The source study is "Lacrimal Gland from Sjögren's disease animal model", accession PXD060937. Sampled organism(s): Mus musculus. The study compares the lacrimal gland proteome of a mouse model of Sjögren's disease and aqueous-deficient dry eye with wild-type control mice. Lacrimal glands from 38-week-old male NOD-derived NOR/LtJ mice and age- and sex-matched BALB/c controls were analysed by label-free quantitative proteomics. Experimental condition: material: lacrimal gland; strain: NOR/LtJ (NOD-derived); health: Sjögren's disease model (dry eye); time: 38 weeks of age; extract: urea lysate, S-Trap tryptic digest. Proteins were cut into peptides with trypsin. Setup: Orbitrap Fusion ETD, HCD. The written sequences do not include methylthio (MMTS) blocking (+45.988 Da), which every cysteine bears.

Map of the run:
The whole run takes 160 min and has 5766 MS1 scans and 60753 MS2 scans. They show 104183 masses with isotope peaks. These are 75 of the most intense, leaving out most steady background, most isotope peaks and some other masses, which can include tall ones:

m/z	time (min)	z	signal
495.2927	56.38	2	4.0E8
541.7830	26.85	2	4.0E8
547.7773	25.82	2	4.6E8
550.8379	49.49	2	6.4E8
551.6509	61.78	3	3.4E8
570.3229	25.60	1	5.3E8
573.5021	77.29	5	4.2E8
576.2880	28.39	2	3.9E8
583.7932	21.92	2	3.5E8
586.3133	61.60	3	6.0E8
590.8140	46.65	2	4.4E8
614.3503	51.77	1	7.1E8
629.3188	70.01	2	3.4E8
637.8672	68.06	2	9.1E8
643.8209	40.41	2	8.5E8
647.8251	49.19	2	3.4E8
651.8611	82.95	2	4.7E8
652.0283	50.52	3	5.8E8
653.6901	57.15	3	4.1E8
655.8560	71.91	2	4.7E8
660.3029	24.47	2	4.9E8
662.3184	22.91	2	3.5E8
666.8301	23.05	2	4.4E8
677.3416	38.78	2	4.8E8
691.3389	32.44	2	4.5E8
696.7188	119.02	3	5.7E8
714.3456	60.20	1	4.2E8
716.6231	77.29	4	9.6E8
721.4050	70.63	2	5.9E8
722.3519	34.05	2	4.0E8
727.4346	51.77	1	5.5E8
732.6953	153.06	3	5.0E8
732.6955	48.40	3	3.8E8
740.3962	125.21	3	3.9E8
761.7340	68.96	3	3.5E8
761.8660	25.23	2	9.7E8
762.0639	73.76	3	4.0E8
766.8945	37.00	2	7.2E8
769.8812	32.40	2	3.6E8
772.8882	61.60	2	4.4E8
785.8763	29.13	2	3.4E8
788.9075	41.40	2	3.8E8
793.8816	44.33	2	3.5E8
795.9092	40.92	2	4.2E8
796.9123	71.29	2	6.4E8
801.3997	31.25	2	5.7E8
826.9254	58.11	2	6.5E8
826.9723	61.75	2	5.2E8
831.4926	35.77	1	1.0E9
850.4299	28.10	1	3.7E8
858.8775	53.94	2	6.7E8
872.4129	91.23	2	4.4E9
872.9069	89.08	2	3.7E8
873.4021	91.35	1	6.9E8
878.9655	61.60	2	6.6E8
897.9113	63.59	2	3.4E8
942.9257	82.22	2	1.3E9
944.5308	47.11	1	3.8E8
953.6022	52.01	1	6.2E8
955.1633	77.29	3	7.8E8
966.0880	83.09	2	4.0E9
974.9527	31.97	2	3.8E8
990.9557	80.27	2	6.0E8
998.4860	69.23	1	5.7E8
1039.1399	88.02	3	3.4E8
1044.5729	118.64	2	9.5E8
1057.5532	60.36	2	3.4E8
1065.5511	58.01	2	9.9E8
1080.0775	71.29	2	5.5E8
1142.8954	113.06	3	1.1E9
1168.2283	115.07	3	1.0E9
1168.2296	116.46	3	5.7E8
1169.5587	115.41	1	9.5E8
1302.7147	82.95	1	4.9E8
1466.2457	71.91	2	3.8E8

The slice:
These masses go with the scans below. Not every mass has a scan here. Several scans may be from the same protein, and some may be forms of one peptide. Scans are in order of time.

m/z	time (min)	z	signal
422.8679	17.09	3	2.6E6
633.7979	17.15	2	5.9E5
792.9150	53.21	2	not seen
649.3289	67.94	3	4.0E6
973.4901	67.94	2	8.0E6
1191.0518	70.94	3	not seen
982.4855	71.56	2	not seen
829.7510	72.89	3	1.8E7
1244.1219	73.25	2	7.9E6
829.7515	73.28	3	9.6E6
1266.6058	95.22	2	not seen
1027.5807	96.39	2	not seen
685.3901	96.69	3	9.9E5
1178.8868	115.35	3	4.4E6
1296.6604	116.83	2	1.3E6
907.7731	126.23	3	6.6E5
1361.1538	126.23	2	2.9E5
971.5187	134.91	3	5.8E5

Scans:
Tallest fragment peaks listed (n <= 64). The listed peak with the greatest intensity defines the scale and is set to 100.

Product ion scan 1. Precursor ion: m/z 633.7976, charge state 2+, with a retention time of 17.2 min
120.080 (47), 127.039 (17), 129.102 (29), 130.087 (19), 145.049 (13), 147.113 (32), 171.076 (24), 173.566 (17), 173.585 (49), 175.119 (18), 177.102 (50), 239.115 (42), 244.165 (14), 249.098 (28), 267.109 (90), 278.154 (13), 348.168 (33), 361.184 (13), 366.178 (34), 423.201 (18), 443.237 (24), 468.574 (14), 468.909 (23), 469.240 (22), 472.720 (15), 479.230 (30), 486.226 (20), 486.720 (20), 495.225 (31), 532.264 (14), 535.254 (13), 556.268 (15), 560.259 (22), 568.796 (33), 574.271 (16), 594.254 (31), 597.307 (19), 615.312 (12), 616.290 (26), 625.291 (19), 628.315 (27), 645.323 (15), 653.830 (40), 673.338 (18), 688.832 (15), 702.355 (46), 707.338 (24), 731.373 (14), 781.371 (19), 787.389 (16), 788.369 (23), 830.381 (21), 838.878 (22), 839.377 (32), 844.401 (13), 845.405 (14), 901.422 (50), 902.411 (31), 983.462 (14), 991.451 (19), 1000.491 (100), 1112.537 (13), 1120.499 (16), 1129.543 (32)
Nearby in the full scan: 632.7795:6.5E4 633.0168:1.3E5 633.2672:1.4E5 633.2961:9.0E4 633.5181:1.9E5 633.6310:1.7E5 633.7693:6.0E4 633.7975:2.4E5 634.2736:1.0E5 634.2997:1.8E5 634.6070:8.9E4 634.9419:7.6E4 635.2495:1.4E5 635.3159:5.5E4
Leading candidate: HEVGHIDNSMK
Certainty: very high
Other possibilities: none in contention
Assigned peaks: y1 (147.113); y2 (278.154); y4 (479.230); y5 (594.254); y6 (707.338); y7 (844.401); y8 (901.422); y9 (1000.491); y10 (1129.543); b2 (267.109); b3 (366.178); b4 (423.201); b5 (560.259); b6 (673.338); b7 (788.369); b8 (902.411); b9 2+ (495.225); b10 (1120.499); y1-H2O (129.102); y1-NH3 (130.087); y9-NH3 (983.462); y10-H2O 2+ (556.268); b2-H2O (249.098); b3-H2O (348.168); b9-H2O 2+ (486.226); b9-NH3 2+ (486.720); a2 (239.115); a5 (532.264); precursor-NH3 2+ (625.291); y7 iso1 (845.405)

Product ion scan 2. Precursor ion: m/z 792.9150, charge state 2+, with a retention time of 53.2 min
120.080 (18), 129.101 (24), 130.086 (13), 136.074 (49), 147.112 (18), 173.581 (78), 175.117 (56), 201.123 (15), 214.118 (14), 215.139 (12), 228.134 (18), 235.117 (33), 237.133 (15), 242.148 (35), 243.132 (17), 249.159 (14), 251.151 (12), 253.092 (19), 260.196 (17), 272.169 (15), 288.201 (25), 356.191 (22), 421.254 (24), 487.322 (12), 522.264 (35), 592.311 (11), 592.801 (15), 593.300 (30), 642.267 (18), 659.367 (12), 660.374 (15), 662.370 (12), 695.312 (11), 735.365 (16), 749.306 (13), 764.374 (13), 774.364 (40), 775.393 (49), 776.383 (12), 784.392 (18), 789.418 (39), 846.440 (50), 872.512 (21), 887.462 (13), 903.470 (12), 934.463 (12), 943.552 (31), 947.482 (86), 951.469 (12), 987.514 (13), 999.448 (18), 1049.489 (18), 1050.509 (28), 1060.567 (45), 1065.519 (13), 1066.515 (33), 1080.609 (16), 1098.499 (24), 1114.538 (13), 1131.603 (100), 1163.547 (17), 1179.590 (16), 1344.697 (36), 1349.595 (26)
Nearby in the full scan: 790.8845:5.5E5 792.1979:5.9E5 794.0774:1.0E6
Leading candidate: ELCLHATQGVVQLK
Certainty: very high
Other possibilities: none in contention
Assigned peaks: y1 (147.112); y2 (260.196); y4 (487.322); y8 (872.512); y9 (943.552); y10 (1080.609); b2 (243.132); b5 (642.267); b10 (1098.499); y1-H2O (129.101); y1-NH3 (130.086); a2 (215.139); precursor-NH3 2+ (784.392)

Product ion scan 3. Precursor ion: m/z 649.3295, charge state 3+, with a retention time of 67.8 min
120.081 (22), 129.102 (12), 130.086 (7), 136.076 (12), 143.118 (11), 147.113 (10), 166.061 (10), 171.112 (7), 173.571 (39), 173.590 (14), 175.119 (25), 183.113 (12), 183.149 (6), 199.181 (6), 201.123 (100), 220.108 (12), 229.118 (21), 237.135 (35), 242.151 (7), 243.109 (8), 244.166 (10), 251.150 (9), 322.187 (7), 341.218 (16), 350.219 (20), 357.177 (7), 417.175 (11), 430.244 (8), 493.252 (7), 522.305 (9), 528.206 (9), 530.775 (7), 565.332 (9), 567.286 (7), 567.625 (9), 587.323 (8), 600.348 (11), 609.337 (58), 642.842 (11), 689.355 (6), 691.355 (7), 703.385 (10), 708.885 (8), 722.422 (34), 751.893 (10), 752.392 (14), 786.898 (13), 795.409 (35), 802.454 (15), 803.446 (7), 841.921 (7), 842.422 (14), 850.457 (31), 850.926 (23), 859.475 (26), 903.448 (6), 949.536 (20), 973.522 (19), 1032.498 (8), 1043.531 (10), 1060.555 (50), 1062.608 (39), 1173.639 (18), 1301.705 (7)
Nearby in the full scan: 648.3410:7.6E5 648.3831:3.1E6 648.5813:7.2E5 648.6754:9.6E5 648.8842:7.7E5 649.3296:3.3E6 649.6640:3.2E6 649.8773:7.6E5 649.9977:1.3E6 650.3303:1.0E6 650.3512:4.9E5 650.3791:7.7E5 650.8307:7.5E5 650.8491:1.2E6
Leading candidate: DLQSSNQLSNHISSLFR
Certainty: very high
Other possibilities: none in contention
Assigned peaks: y1 (175.119); y2 (322.187); y4 (522.305); y5 (609.337); y6 (722.422); y7 (859.475); y7 2+ (430.244); y8 (973.522); y9 (1060.555); y9 2+ (530.775); y10 (1173.639); y10 2+ (587.323); y11 (1301.705); y13 2+ (751.893); y14 2+ (795.409); b2 (229.118); b3 (357.177); y9-NH3 (1043.531); y11-NH3 2+ (642.842); y14-NH3 2+ (786.898); y15-NH3 2+ (850.926); a2 (201.123); internal LQ (242.151); internal NQ (243.109); internal HI (251.150); internal QSSN (417.175); immonium F (120.081); y13 2+ iso1 (752.392)

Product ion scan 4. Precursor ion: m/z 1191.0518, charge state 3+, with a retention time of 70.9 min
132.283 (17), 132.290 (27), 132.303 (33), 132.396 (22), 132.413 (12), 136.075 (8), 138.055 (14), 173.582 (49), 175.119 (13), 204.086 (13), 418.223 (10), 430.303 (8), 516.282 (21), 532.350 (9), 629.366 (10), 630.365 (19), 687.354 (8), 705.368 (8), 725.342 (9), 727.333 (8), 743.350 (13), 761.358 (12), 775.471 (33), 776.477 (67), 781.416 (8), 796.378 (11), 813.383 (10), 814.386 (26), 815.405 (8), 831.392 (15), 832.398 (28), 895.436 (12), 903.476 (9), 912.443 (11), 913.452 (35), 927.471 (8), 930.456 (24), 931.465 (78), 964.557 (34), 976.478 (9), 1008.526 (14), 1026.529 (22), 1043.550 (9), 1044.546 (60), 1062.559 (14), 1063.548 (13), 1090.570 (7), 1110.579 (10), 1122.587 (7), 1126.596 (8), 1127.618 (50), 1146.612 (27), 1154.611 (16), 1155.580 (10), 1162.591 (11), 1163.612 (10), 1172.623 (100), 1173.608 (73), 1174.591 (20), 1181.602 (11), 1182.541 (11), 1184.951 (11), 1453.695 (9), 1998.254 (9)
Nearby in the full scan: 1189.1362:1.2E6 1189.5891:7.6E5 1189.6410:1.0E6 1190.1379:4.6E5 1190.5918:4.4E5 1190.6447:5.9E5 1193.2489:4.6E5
Leading candidate: unassigned

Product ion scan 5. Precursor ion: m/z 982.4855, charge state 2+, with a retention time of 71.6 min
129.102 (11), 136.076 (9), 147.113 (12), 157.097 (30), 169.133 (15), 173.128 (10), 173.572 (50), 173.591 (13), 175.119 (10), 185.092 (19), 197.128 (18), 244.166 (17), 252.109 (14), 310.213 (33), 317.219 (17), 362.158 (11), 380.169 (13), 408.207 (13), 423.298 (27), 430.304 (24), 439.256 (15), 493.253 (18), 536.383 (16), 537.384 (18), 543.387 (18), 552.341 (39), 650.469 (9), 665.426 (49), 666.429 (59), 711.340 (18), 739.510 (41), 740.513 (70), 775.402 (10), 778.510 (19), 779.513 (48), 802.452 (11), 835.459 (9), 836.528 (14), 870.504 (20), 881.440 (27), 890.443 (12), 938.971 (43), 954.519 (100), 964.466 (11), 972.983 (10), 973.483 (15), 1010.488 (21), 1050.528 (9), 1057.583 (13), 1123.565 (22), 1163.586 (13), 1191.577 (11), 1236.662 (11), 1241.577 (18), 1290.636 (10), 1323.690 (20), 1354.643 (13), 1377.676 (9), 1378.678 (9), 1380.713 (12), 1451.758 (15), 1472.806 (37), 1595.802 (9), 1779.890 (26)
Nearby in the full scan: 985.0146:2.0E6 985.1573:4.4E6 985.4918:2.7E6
Leading candidate: SPPSGSQSLLEGIMTASSSK
Certainty: very high
Other possibilities: none in contention
Assigned peaks: y1 (147.113); y4 (408.207); y7 (711.340); y9 (881.440); y10 (1010.488); y11 (1123.565); y12 (1236.662); y13 (1323.690); y14 (1451.758); y16 (1595.802); y18 (1779.890); y18 2+ (890.443); y19 2+ (938.971); b2 (185.092); y1-H2O (129.102); a2 (157.097); precursor-H2O 2+ (973.483)

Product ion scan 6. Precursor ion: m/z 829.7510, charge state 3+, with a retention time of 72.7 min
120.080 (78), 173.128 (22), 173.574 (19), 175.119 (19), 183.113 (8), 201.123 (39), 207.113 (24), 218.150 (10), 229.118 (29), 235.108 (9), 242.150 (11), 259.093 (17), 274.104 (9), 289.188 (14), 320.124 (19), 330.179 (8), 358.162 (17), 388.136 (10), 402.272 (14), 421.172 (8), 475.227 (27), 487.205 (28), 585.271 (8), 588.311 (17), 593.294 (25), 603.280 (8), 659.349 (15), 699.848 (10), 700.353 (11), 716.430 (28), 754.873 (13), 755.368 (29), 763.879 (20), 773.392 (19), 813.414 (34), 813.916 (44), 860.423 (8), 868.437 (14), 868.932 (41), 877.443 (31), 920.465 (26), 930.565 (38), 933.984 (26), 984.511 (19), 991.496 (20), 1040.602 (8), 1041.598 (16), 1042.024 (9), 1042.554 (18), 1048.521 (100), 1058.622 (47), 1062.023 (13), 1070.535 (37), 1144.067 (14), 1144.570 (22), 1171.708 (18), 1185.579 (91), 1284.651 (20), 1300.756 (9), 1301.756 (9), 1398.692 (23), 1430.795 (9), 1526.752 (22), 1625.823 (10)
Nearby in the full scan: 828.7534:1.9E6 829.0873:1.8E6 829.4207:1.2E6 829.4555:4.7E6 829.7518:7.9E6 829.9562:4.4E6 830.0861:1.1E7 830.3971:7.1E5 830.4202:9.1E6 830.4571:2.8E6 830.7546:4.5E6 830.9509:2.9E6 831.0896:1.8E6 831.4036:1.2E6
Leading candidate: LSFGDTLQVQNVHGAFNALGGADR
Certainty: very high
Other possibilities: none in contention
Assigned peaks: y1 (175.119); y5 (475.227); y6 (588.311); y7 (659.349); y7 2+ (330.179); y8 (773.392); y9 (920.465); y10 (991.496); y11 (1048.521); y12 (1185.579); y12 2+ (593.294); y13 (1284.651); y14 (1398.692); y14 2+ (699.848); y15 (1526.752); y15 2+ (763.879); y16 (1625.823); y16 2+ (813.414); y17 2+ (877.443); y18 2+ (933.984); y19 2+ (984.511); y20 2+ (1042.024); y21 2+ (1070.535); y22 2+ (1144.067); b2 (201.123); y15-H2O 2+ (754.873); y17-H2O 2+ (868.437); y17-NH3 2+ (868.932); y21-NH3 2+ (1062.023); b2-H2O (183.113); b6-H2O (603.280); a2 (173.128); internal SF-CO (207.113); internal SF (235.108); internal LQ (242.150); internal GDT (274.104); internal FGD (320.124); internal FGDT (421.172); immonium F (120.080); y14 2+ iso1 (700.353); y16 2+ iso1 (813.916); y22 2+ iso1 (1144.570)

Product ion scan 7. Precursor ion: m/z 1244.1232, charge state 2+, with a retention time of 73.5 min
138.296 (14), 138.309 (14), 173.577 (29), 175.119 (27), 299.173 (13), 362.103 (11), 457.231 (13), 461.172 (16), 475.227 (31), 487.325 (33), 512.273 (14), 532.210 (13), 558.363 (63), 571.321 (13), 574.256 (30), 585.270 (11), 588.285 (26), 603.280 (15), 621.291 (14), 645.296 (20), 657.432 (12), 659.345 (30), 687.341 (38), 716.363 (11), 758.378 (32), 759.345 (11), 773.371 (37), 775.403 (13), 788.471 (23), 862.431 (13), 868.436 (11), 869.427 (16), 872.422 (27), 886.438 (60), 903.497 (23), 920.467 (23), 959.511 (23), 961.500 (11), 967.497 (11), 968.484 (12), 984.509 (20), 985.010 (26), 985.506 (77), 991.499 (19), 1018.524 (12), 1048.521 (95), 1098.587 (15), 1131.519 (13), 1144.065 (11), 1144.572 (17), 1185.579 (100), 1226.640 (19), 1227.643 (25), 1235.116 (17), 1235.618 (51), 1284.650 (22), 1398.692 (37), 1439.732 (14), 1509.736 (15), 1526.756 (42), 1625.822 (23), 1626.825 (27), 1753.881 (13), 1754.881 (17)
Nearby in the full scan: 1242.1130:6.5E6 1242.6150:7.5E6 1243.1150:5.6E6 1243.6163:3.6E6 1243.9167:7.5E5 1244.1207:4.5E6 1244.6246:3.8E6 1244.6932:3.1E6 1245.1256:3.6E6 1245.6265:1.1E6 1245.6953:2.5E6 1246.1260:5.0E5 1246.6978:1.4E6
Same neutral mass as scan 6, in a different charge state. The peaks in common include that scan's y11, y12, y13, y14, y15, y16, y19 2+ and y22 2+.
Leading candidate: LSFGDTLQVQNVHGAFNALGGADR
Certainty: very high
Other possibilities: none in contention
Assigned peaks: y1 (175.119); y5 (475.227); y7 (659.345); y9 (920.467); y10 (991.499); y11 (1048.521); y12 (1185.579); y13 (1284.650); y14 (1398.692); y15 (1526.756); y16 (1625.822); y17 (1753.881); y19 2+ (984.509); y22 2+ (1144.065); b6 (621.291); b8 (862.431); b9 (961.500); b13 (1439.732); y15-NH3 (1509.736); y17-H2O 2+ (868.436); b6-H2O (603.280); b7-H2O (716.363); b15-H2O 2+ (775.403); precursor-H2O 2+ (1235.116); precursor-NH3 2+ (1235.618); internal NAL (299.173); y19 2+ iso1 (985.010); y22 2+ iso1 (1144.572); y16 iso1 (1626.825); y17 iso1 (1754.881)

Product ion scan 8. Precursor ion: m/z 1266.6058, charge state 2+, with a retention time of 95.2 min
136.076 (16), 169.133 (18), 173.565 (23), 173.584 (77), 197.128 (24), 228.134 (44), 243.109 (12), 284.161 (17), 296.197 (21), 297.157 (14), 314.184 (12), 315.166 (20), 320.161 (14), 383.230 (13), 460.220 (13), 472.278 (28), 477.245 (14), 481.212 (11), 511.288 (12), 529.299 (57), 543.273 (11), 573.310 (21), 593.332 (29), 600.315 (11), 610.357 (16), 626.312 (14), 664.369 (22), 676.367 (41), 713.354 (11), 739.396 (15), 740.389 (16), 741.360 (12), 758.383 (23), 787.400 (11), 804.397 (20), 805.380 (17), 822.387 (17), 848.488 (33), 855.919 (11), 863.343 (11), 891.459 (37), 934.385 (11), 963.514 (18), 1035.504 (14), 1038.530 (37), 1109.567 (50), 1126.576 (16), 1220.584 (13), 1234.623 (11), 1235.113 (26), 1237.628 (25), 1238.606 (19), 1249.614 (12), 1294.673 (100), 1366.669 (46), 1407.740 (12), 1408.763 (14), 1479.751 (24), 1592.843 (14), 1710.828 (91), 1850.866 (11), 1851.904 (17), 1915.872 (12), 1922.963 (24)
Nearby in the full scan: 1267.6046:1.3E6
Leading candidate: GQGVYLGM[Oxidation]PGCLPAYDALAGEFIK
Certainty: high
Other possibilities: none in contention
Assigned peaks: y5 (593.332); y6 (664.369); y8 (848.488); y9 (963.514); y10 (1126.576); y12 (1294.673); y13 (1407.740); y16 (1710.828); y16 2+ (855.919); b3 (243.109); b8 (822.387); y10-NH3 (1109.567); b6-H2O (600.315); b8-CH4SO (758.383); internal GVY (320.161); internal YLGM[Oxidation] (481.212); immonium Y (136.076)

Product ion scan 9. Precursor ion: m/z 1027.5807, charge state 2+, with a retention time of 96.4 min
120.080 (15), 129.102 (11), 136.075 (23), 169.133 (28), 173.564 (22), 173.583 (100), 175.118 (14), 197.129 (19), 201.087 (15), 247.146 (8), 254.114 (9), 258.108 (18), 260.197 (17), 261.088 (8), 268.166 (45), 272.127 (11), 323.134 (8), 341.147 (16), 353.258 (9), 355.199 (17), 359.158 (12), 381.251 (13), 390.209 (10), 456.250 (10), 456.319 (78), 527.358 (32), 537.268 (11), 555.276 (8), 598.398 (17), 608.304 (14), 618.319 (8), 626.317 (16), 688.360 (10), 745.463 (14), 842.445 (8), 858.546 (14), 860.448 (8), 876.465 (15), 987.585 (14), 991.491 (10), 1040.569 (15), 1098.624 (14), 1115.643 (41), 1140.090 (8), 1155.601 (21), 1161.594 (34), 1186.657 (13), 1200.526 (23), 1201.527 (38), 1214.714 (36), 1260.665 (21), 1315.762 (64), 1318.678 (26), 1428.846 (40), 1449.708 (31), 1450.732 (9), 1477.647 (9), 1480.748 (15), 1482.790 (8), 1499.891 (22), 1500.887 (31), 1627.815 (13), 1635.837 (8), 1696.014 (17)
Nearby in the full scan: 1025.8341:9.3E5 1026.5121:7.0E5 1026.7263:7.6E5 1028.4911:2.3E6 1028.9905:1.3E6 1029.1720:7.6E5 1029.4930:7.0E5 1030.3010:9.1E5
Leading candidate: EAASPVAITVQELFAAPVLK
Certainty: very high
Other possibilities: none in contention
Assigned peaks: y2 (260.197); y4 (456.319); y5 (527.358); y6 (598.398); y7 (745.463); y8 (858.546); y9 (987.585); y10 (1115.643); y11 (1214.714); y12 (1315.762); y13 (1428.846); y14 (1499.891); y16 (1696.014); b2 (201.087); b3 (272.127); b4 (359.158); b6 (555.276); b7 (626.317); y1-H2O (129.102); y10-NH3 (1098.624); b3-H2O (254.114); b4-H2O (341.147); b6-H2O (537.268); b7-H2O (608.304); internal PV-CO (169.133); internal PV (197.129); internal QE (258.108); internal PVA (268.166); internal ASPV (355.199); internal PVAI (381.251); immonium F (120.080); y14 iso1 (1500.887)
Probably co-isolated: APMEFGYVGIDSILEQMR/2 at m/z 1028.49, with y1 (175.118); y7 (876.465); y8 (991.491); y10 (1161.594); y11 (1260.665); y13 (1480.748); y14 (1627.815)

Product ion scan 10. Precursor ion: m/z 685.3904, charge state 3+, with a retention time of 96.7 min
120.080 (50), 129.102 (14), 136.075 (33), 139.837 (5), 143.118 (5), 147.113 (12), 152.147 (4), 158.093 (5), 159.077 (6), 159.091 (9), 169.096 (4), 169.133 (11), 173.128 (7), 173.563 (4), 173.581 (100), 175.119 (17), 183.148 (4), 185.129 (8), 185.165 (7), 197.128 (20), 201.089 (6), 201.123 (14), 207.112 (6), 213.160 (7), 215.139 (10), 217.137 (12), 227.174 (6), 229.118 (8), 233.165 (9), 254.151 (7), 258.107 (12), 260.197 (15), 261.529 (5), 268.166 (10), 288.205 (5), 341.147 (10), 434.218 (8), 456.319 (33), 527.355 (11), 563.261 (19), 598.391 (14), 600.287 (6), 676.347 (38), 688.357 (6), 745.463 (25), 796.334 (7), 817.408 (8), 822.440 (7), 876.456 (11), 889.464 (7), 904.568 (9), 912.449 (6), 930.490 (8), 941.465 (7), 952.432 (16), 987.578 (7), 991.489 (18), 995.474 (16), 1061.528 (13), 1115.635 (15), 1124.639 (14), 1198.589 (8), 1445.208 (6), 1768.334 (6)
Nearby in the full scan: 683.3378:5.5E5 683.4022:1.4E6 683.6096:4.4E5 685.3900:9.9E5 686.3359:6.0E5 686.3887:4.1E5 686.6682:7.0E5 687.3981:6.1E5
The same neutral mass as scan 9, in a different charge state and at about the same time. Shared peaks include that scan's b2, y2, y4, y5, y6, y7, y9 and y10.
Leading candidate: EAASPVAITVQELFAAPVLK
Certainty: high
Other possibilities: none in contention
Assigned peaks: y1 (147.113); y2 (260.197); y4 (456.319); y5 (527.355); y6 (598.391); y7 (745.463); y9 (987.578); y10 (1115.635); b2 (201.089); y1-H2O (129.102); b4-H2O (341.147); b9-H2O (822.440); internal PVA (268.166); immonium F (120.080)
Probably co-isolated: APMEFGYVGIDSILEQMR/3 at m/z 686.00, with b2 (169.096); y1 (175.119); y3 (434.218); y4 (563.261); y5 (676.347); b7 (796.334); y7 (876.456); y8 (991.489)

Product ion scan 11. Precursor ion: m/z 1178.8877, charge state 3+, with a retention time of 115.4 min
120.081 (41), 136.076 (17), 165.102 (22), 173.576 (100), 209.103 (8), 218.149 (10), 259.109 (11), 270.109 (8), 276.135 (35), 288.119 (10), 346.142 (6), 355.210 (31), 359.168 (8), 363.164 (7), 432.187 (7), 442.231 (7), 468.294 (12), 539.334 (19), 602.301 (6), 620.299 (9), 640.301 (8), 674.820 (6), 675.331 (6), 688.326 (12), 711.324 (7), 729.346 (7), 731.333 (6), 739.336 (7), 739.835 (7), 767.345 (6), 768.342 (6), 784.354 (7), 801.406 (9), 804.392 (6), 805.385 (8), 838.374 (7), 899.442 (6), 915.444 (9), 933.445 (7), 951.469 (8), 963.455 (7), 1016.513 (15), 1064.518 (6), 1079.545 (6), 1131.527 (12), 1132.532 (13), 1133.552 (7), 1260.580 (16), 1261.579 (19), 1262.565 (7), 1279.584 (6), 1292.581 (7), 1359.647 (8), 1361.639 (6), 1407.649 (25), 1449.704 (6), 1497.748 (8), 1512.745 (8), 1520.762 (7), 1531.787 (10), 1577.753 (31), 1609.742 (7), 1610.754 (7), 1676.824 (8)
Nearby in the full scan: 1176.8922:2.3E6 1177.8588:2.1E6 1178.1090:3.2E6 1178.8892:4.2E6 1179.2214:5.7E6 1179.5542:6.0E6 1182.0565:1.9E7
Leading candidate: DVMQNHLLQMLCLVAMEKPATTGSDDVRDEK isolated at M+1
Certainty: low
Other possibilities: DVMQNHLLQ[Deamidated]MLCLVAMEKPATTGSDDVRDEK (very low)
Assigned peaks under the best match: y8 (963.455); b3 (346.142); b7 (838.374); b8 (951.469); b9 (1079.545); b8-H2O (933.445); b13-H2O 2+ (784.354)

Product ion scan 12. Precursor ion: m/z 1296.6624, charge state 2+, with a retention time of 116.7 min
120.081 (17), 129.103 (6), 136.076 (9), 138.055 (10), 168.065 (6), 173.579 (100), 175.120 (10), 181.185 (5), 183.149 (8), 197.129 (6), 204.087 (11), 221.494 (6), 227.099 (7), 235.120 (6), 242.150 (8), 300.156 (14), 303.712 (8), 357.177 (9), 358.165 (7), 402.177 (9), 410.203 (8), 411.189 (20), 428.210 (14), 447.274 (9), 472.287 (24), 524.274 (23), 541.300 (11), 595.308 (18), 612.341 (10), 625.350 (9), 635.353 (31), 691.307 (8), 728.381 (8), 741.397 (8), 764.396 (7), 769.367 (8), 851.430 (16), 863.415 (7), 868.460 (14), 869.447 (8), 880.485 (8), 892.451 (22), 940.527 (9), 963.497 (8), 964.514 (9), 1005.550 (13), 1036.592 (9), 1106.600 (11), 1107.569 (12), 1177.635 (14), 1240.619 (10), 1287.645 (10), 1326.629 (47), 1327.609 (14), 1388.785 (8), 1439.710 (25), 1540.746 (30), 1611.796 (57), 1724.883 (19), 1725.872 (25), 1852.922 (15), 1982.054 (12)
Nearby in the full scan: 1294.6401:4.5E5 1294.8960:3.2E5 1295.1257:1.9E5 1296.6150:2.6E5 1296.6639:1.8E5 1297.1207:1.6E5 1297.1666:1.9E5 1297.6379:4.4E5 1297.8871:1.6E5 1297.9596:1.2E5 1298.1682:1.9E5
Leading candidate: QLDALAQQIATLCATLQEYPSIR
Certainty: very high
Other possibilities: none in contention
Assigned peaks: y1 (175.120); y4 (472.287); y5 (635.353); y6 (764.396); y7 (892.451); y8 (1005.550); y9 (1106.600); y10 (1177.635); y11 (1326.629); y12 (1439.710); y13 (1540.746); y14 (1611.796); y15 (1724.883); y16 (1852.922); b2 (242.150); b3 (357.177); b4 (428.210); b5 (541.300); b6 (612.341); b8 (868.460); b4-H2O (410.203); b4-NH3 (411.189); b5-NH3 (524.274); b6-NH3 (595.308); b8-NH3 (851.430); b9-NH3 (964.514); precursor-H2O 2+ (1287.645); internal LDA (300.156); immonium Y (136.076)

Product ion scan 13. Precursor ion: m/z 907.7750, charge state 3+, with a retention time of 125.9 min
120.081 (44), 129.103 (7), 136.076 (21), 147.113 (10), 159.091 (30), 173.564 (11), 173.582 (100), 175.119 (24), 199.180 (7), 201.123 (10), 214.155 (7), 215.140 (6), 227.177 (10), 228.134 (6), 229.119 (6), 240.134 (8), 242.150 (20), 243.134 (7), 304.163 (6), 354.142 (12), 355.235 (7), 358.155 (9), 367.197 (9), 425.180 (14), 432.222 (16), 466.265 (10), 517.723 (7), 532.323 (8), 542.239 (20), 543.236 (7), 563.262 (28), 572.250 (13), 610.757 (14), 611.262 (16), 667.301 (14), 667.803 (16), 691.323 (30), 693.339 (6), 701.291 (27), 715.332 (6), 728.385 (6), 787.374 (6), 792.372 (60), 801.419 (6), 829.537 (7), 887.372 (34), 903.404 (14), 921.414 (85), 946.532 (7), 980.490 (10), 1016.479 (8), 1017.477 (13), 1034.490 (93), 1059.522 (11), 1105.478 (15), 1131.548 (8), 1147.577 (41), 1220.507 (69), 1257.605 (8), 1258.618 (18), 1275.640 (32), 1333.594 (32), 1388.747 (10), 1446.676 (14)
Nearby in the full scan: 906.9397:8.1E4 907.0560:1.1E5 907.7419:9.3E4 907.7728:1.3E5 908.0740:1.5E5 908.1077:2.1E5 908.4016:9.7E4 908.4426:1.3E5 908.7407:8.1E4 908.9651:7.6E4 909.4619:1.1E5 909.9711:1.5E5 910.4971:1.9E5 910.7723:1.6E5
Leading candidate: DTHAFEWFADLLQLLETQMQER
Certainty: very high
Other possibilities: none in contention
Assigned peaks: y1 (175.119); y2 (304.163); y3 (432.222); y4 (563.262); y5 (691.323); y6 (792.372); y7 (921.414); y8 (1034.490); y9 (1147.577); y10 (1275.640); b3 (354.142); b4 (425.180); b5 (572.250); b6 (701.291); b7 (887.372); b8 2+ (517.723); b9 (1105.478); b10 (1220.507); b10 2+ (610.757); b11 (1333.594); b11 2+ (667.301); b12 (1446.676); y7-H2O (903.404); y8-H2O (1016.479); y8-NH3 (1017.477); y10-NH3 (1258.618); internal LL-CO (199.180); internal DL-CO (201.123); internal LQ-CO (214.155); internal LE-CO (215.140); internal LL (227.177); internal DL (229.119); internal LQ (242.150); internal LE (243.134); internal LLQ (355.235); immonium F (120.081); immonium W (159.091); b10 2+ iso1 (611.262); b11 2+ iso1 (667.803)

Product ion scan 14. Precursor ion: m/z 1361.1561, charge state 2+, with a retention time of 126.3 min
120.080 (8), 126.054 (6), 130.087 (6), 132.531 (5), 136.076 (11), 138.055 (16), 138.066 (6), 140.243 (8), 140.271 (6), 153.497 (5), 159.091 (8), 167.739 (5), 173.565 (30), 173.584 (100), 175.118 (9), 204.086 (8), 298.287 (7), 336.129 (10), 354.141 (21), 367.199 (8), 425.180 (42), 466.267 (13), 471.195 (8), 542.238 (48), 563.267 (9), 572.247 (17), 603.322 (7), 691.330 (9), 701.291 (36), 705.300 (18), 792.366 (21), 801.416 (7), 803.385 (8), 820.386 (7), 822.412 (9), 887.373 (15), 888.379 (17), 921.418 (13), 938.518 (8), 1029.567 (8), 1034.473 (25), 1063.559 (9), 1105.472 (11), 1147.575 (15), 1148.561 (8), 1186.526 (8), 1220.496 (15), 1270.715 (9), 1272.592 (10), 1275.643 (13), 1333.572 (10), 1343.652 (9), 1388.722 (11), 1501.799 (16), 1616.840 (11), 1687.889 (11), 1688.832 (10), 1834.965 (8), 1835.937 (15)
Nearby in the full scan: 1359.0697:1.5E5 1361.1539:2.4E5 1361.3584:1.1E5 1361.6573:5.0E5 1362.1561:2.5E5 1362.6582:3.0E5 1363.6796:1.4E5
Same neutral mass as scan 13, at another charge and at about the same time. Shared peaks include that scan's b11, y1, y4, y5, y6, y7, y9 and y10.
Leading candidate: DTHAFEWFADLLQLLETQMQER
Certainty: very high
Other possibilities: none in contention
Assigned peaks: y1 (175.118); y4 (563.267); y5 (691.330); y6 (792.366); y7 (921.418); y9 (1147.575); y10 (1275.643); y11 (1388.722); y12 (1501.799); y13 (1616.840); y14 (1687.889); y15 (1834.965); b3 (354.141); b4 (425.180); b5 (572.247); b6 (701.291); b7 (887.373); b9 (1105.472); b10 (1220.496); b11 (1333.572); b3-H2O (336.129); immonium F (120.080); immonium W (159.091); b7 iso1 (888.379)

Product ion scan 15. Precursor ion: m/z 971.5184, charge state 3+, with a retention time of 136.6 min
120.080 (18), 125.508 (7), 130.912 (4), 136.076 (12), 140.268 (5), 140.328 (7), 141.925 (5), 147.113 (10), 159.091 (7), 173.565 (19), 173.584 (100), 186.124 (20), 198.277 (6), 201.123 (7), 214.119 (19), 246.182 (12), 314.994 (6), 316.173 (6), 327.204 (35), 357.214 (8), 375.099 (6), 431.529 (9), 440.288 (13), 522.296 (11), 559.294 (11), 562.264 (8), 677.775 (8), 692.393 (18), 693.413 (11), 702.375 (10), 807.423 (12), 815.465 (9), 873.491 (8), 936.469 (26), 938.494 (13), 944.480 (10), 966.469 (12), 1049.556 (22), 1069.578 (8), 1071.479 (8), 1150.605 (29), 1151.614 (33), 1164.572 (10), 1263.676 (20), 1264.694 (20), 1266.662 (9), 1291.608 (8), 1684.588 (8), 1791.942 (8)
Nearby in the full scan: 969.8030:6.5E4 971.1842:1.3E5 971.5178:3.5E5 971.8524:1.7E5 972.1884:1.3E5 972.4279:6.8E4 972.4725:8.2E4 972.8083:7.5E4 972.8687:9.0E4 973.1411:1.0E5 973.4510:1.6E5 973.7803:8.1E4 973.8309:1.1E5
Leading candidate: unknown
Some peaks fit a peptide that may have been co-isolated: NVLIFDLGGGTFDVSILTIEDGIFEVK/3 at m/z 971.18, with y1 (147.113); b2 (214.119); y2 (246.182); b3 (327.204); b4 (440.288); y4 (522.296); y6 (692.393); y7 (807.423); b7 (815.465); y8 (936.469); y9 (1049.556); y10 (1150.605); y11 (1263.676)

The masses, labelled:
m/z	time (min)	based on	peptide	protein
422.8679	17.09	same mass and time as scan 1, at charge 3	HEVGHIDNSMK	Ergic1
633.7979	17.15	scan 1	HEVGHIDNSMK	Ergic1
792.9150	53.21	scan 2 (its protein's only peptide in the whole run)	ELCLHATQGVVQLK	Galnt3 (rests on one peptide)
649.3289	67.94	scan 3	DLQSSNQLSNHISSLFR	G6pdx (or a close relative)
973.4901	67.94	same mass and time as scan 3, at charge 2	DLQSSNQLSNHISSLFR	G6pdx (or a close relative)
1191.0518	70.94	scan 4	not assigned	-
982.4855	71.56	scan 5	SPPSGSQSLLEGIMTASSSK	Tnks1bp1
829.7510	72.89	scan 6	LSFGDTLQVQNVHGAFNALGGADR	Ergic1
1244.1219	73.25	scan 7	LSFGDTLQVQNVHGAFNALGGADR	Ergic1
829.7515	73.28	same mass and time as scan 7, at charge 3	LSFGDTLQVQNVHGAFNALGGADR	Ergic1
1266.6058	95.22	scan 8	GQGVYLGM[Oxidation]PGCLPAYDALAGEFIK	Erp29
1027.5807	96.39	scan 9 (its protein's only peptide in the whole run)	EAASPVAITVQELFAAPVLK	Fcrla (rests on one peptide)
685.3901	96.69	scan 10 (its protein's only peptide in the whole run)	EAASPVAITVQELFAAPVLK	Fcrla (rests on one peptide)
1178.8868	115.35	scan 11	DVMQNHLLQMLCLVAMEKPATTGSDDVRDEK isolated at M+1 (only a guess)	G6pdx, if the peptide is right
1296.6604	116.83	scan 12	QLDALAQQIATLCATLQEYPSIR	Stxbp2
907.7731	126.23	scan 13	DTHAFEWFADLLQLLETQMQER	Cybb
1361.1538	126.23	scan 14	DTHAFEWFADLLQLLETQMQER	Cybb
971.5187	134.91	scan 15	not assigned	-

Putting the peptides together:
- Scans 1, 6 and 7: 2 peptides of Endoplasmic reticulum-Golgi intermediate compartment protein 1 (Ergic1, Q9DC16). These scans cover residues 96-106 and 153-176 of its 290 residues.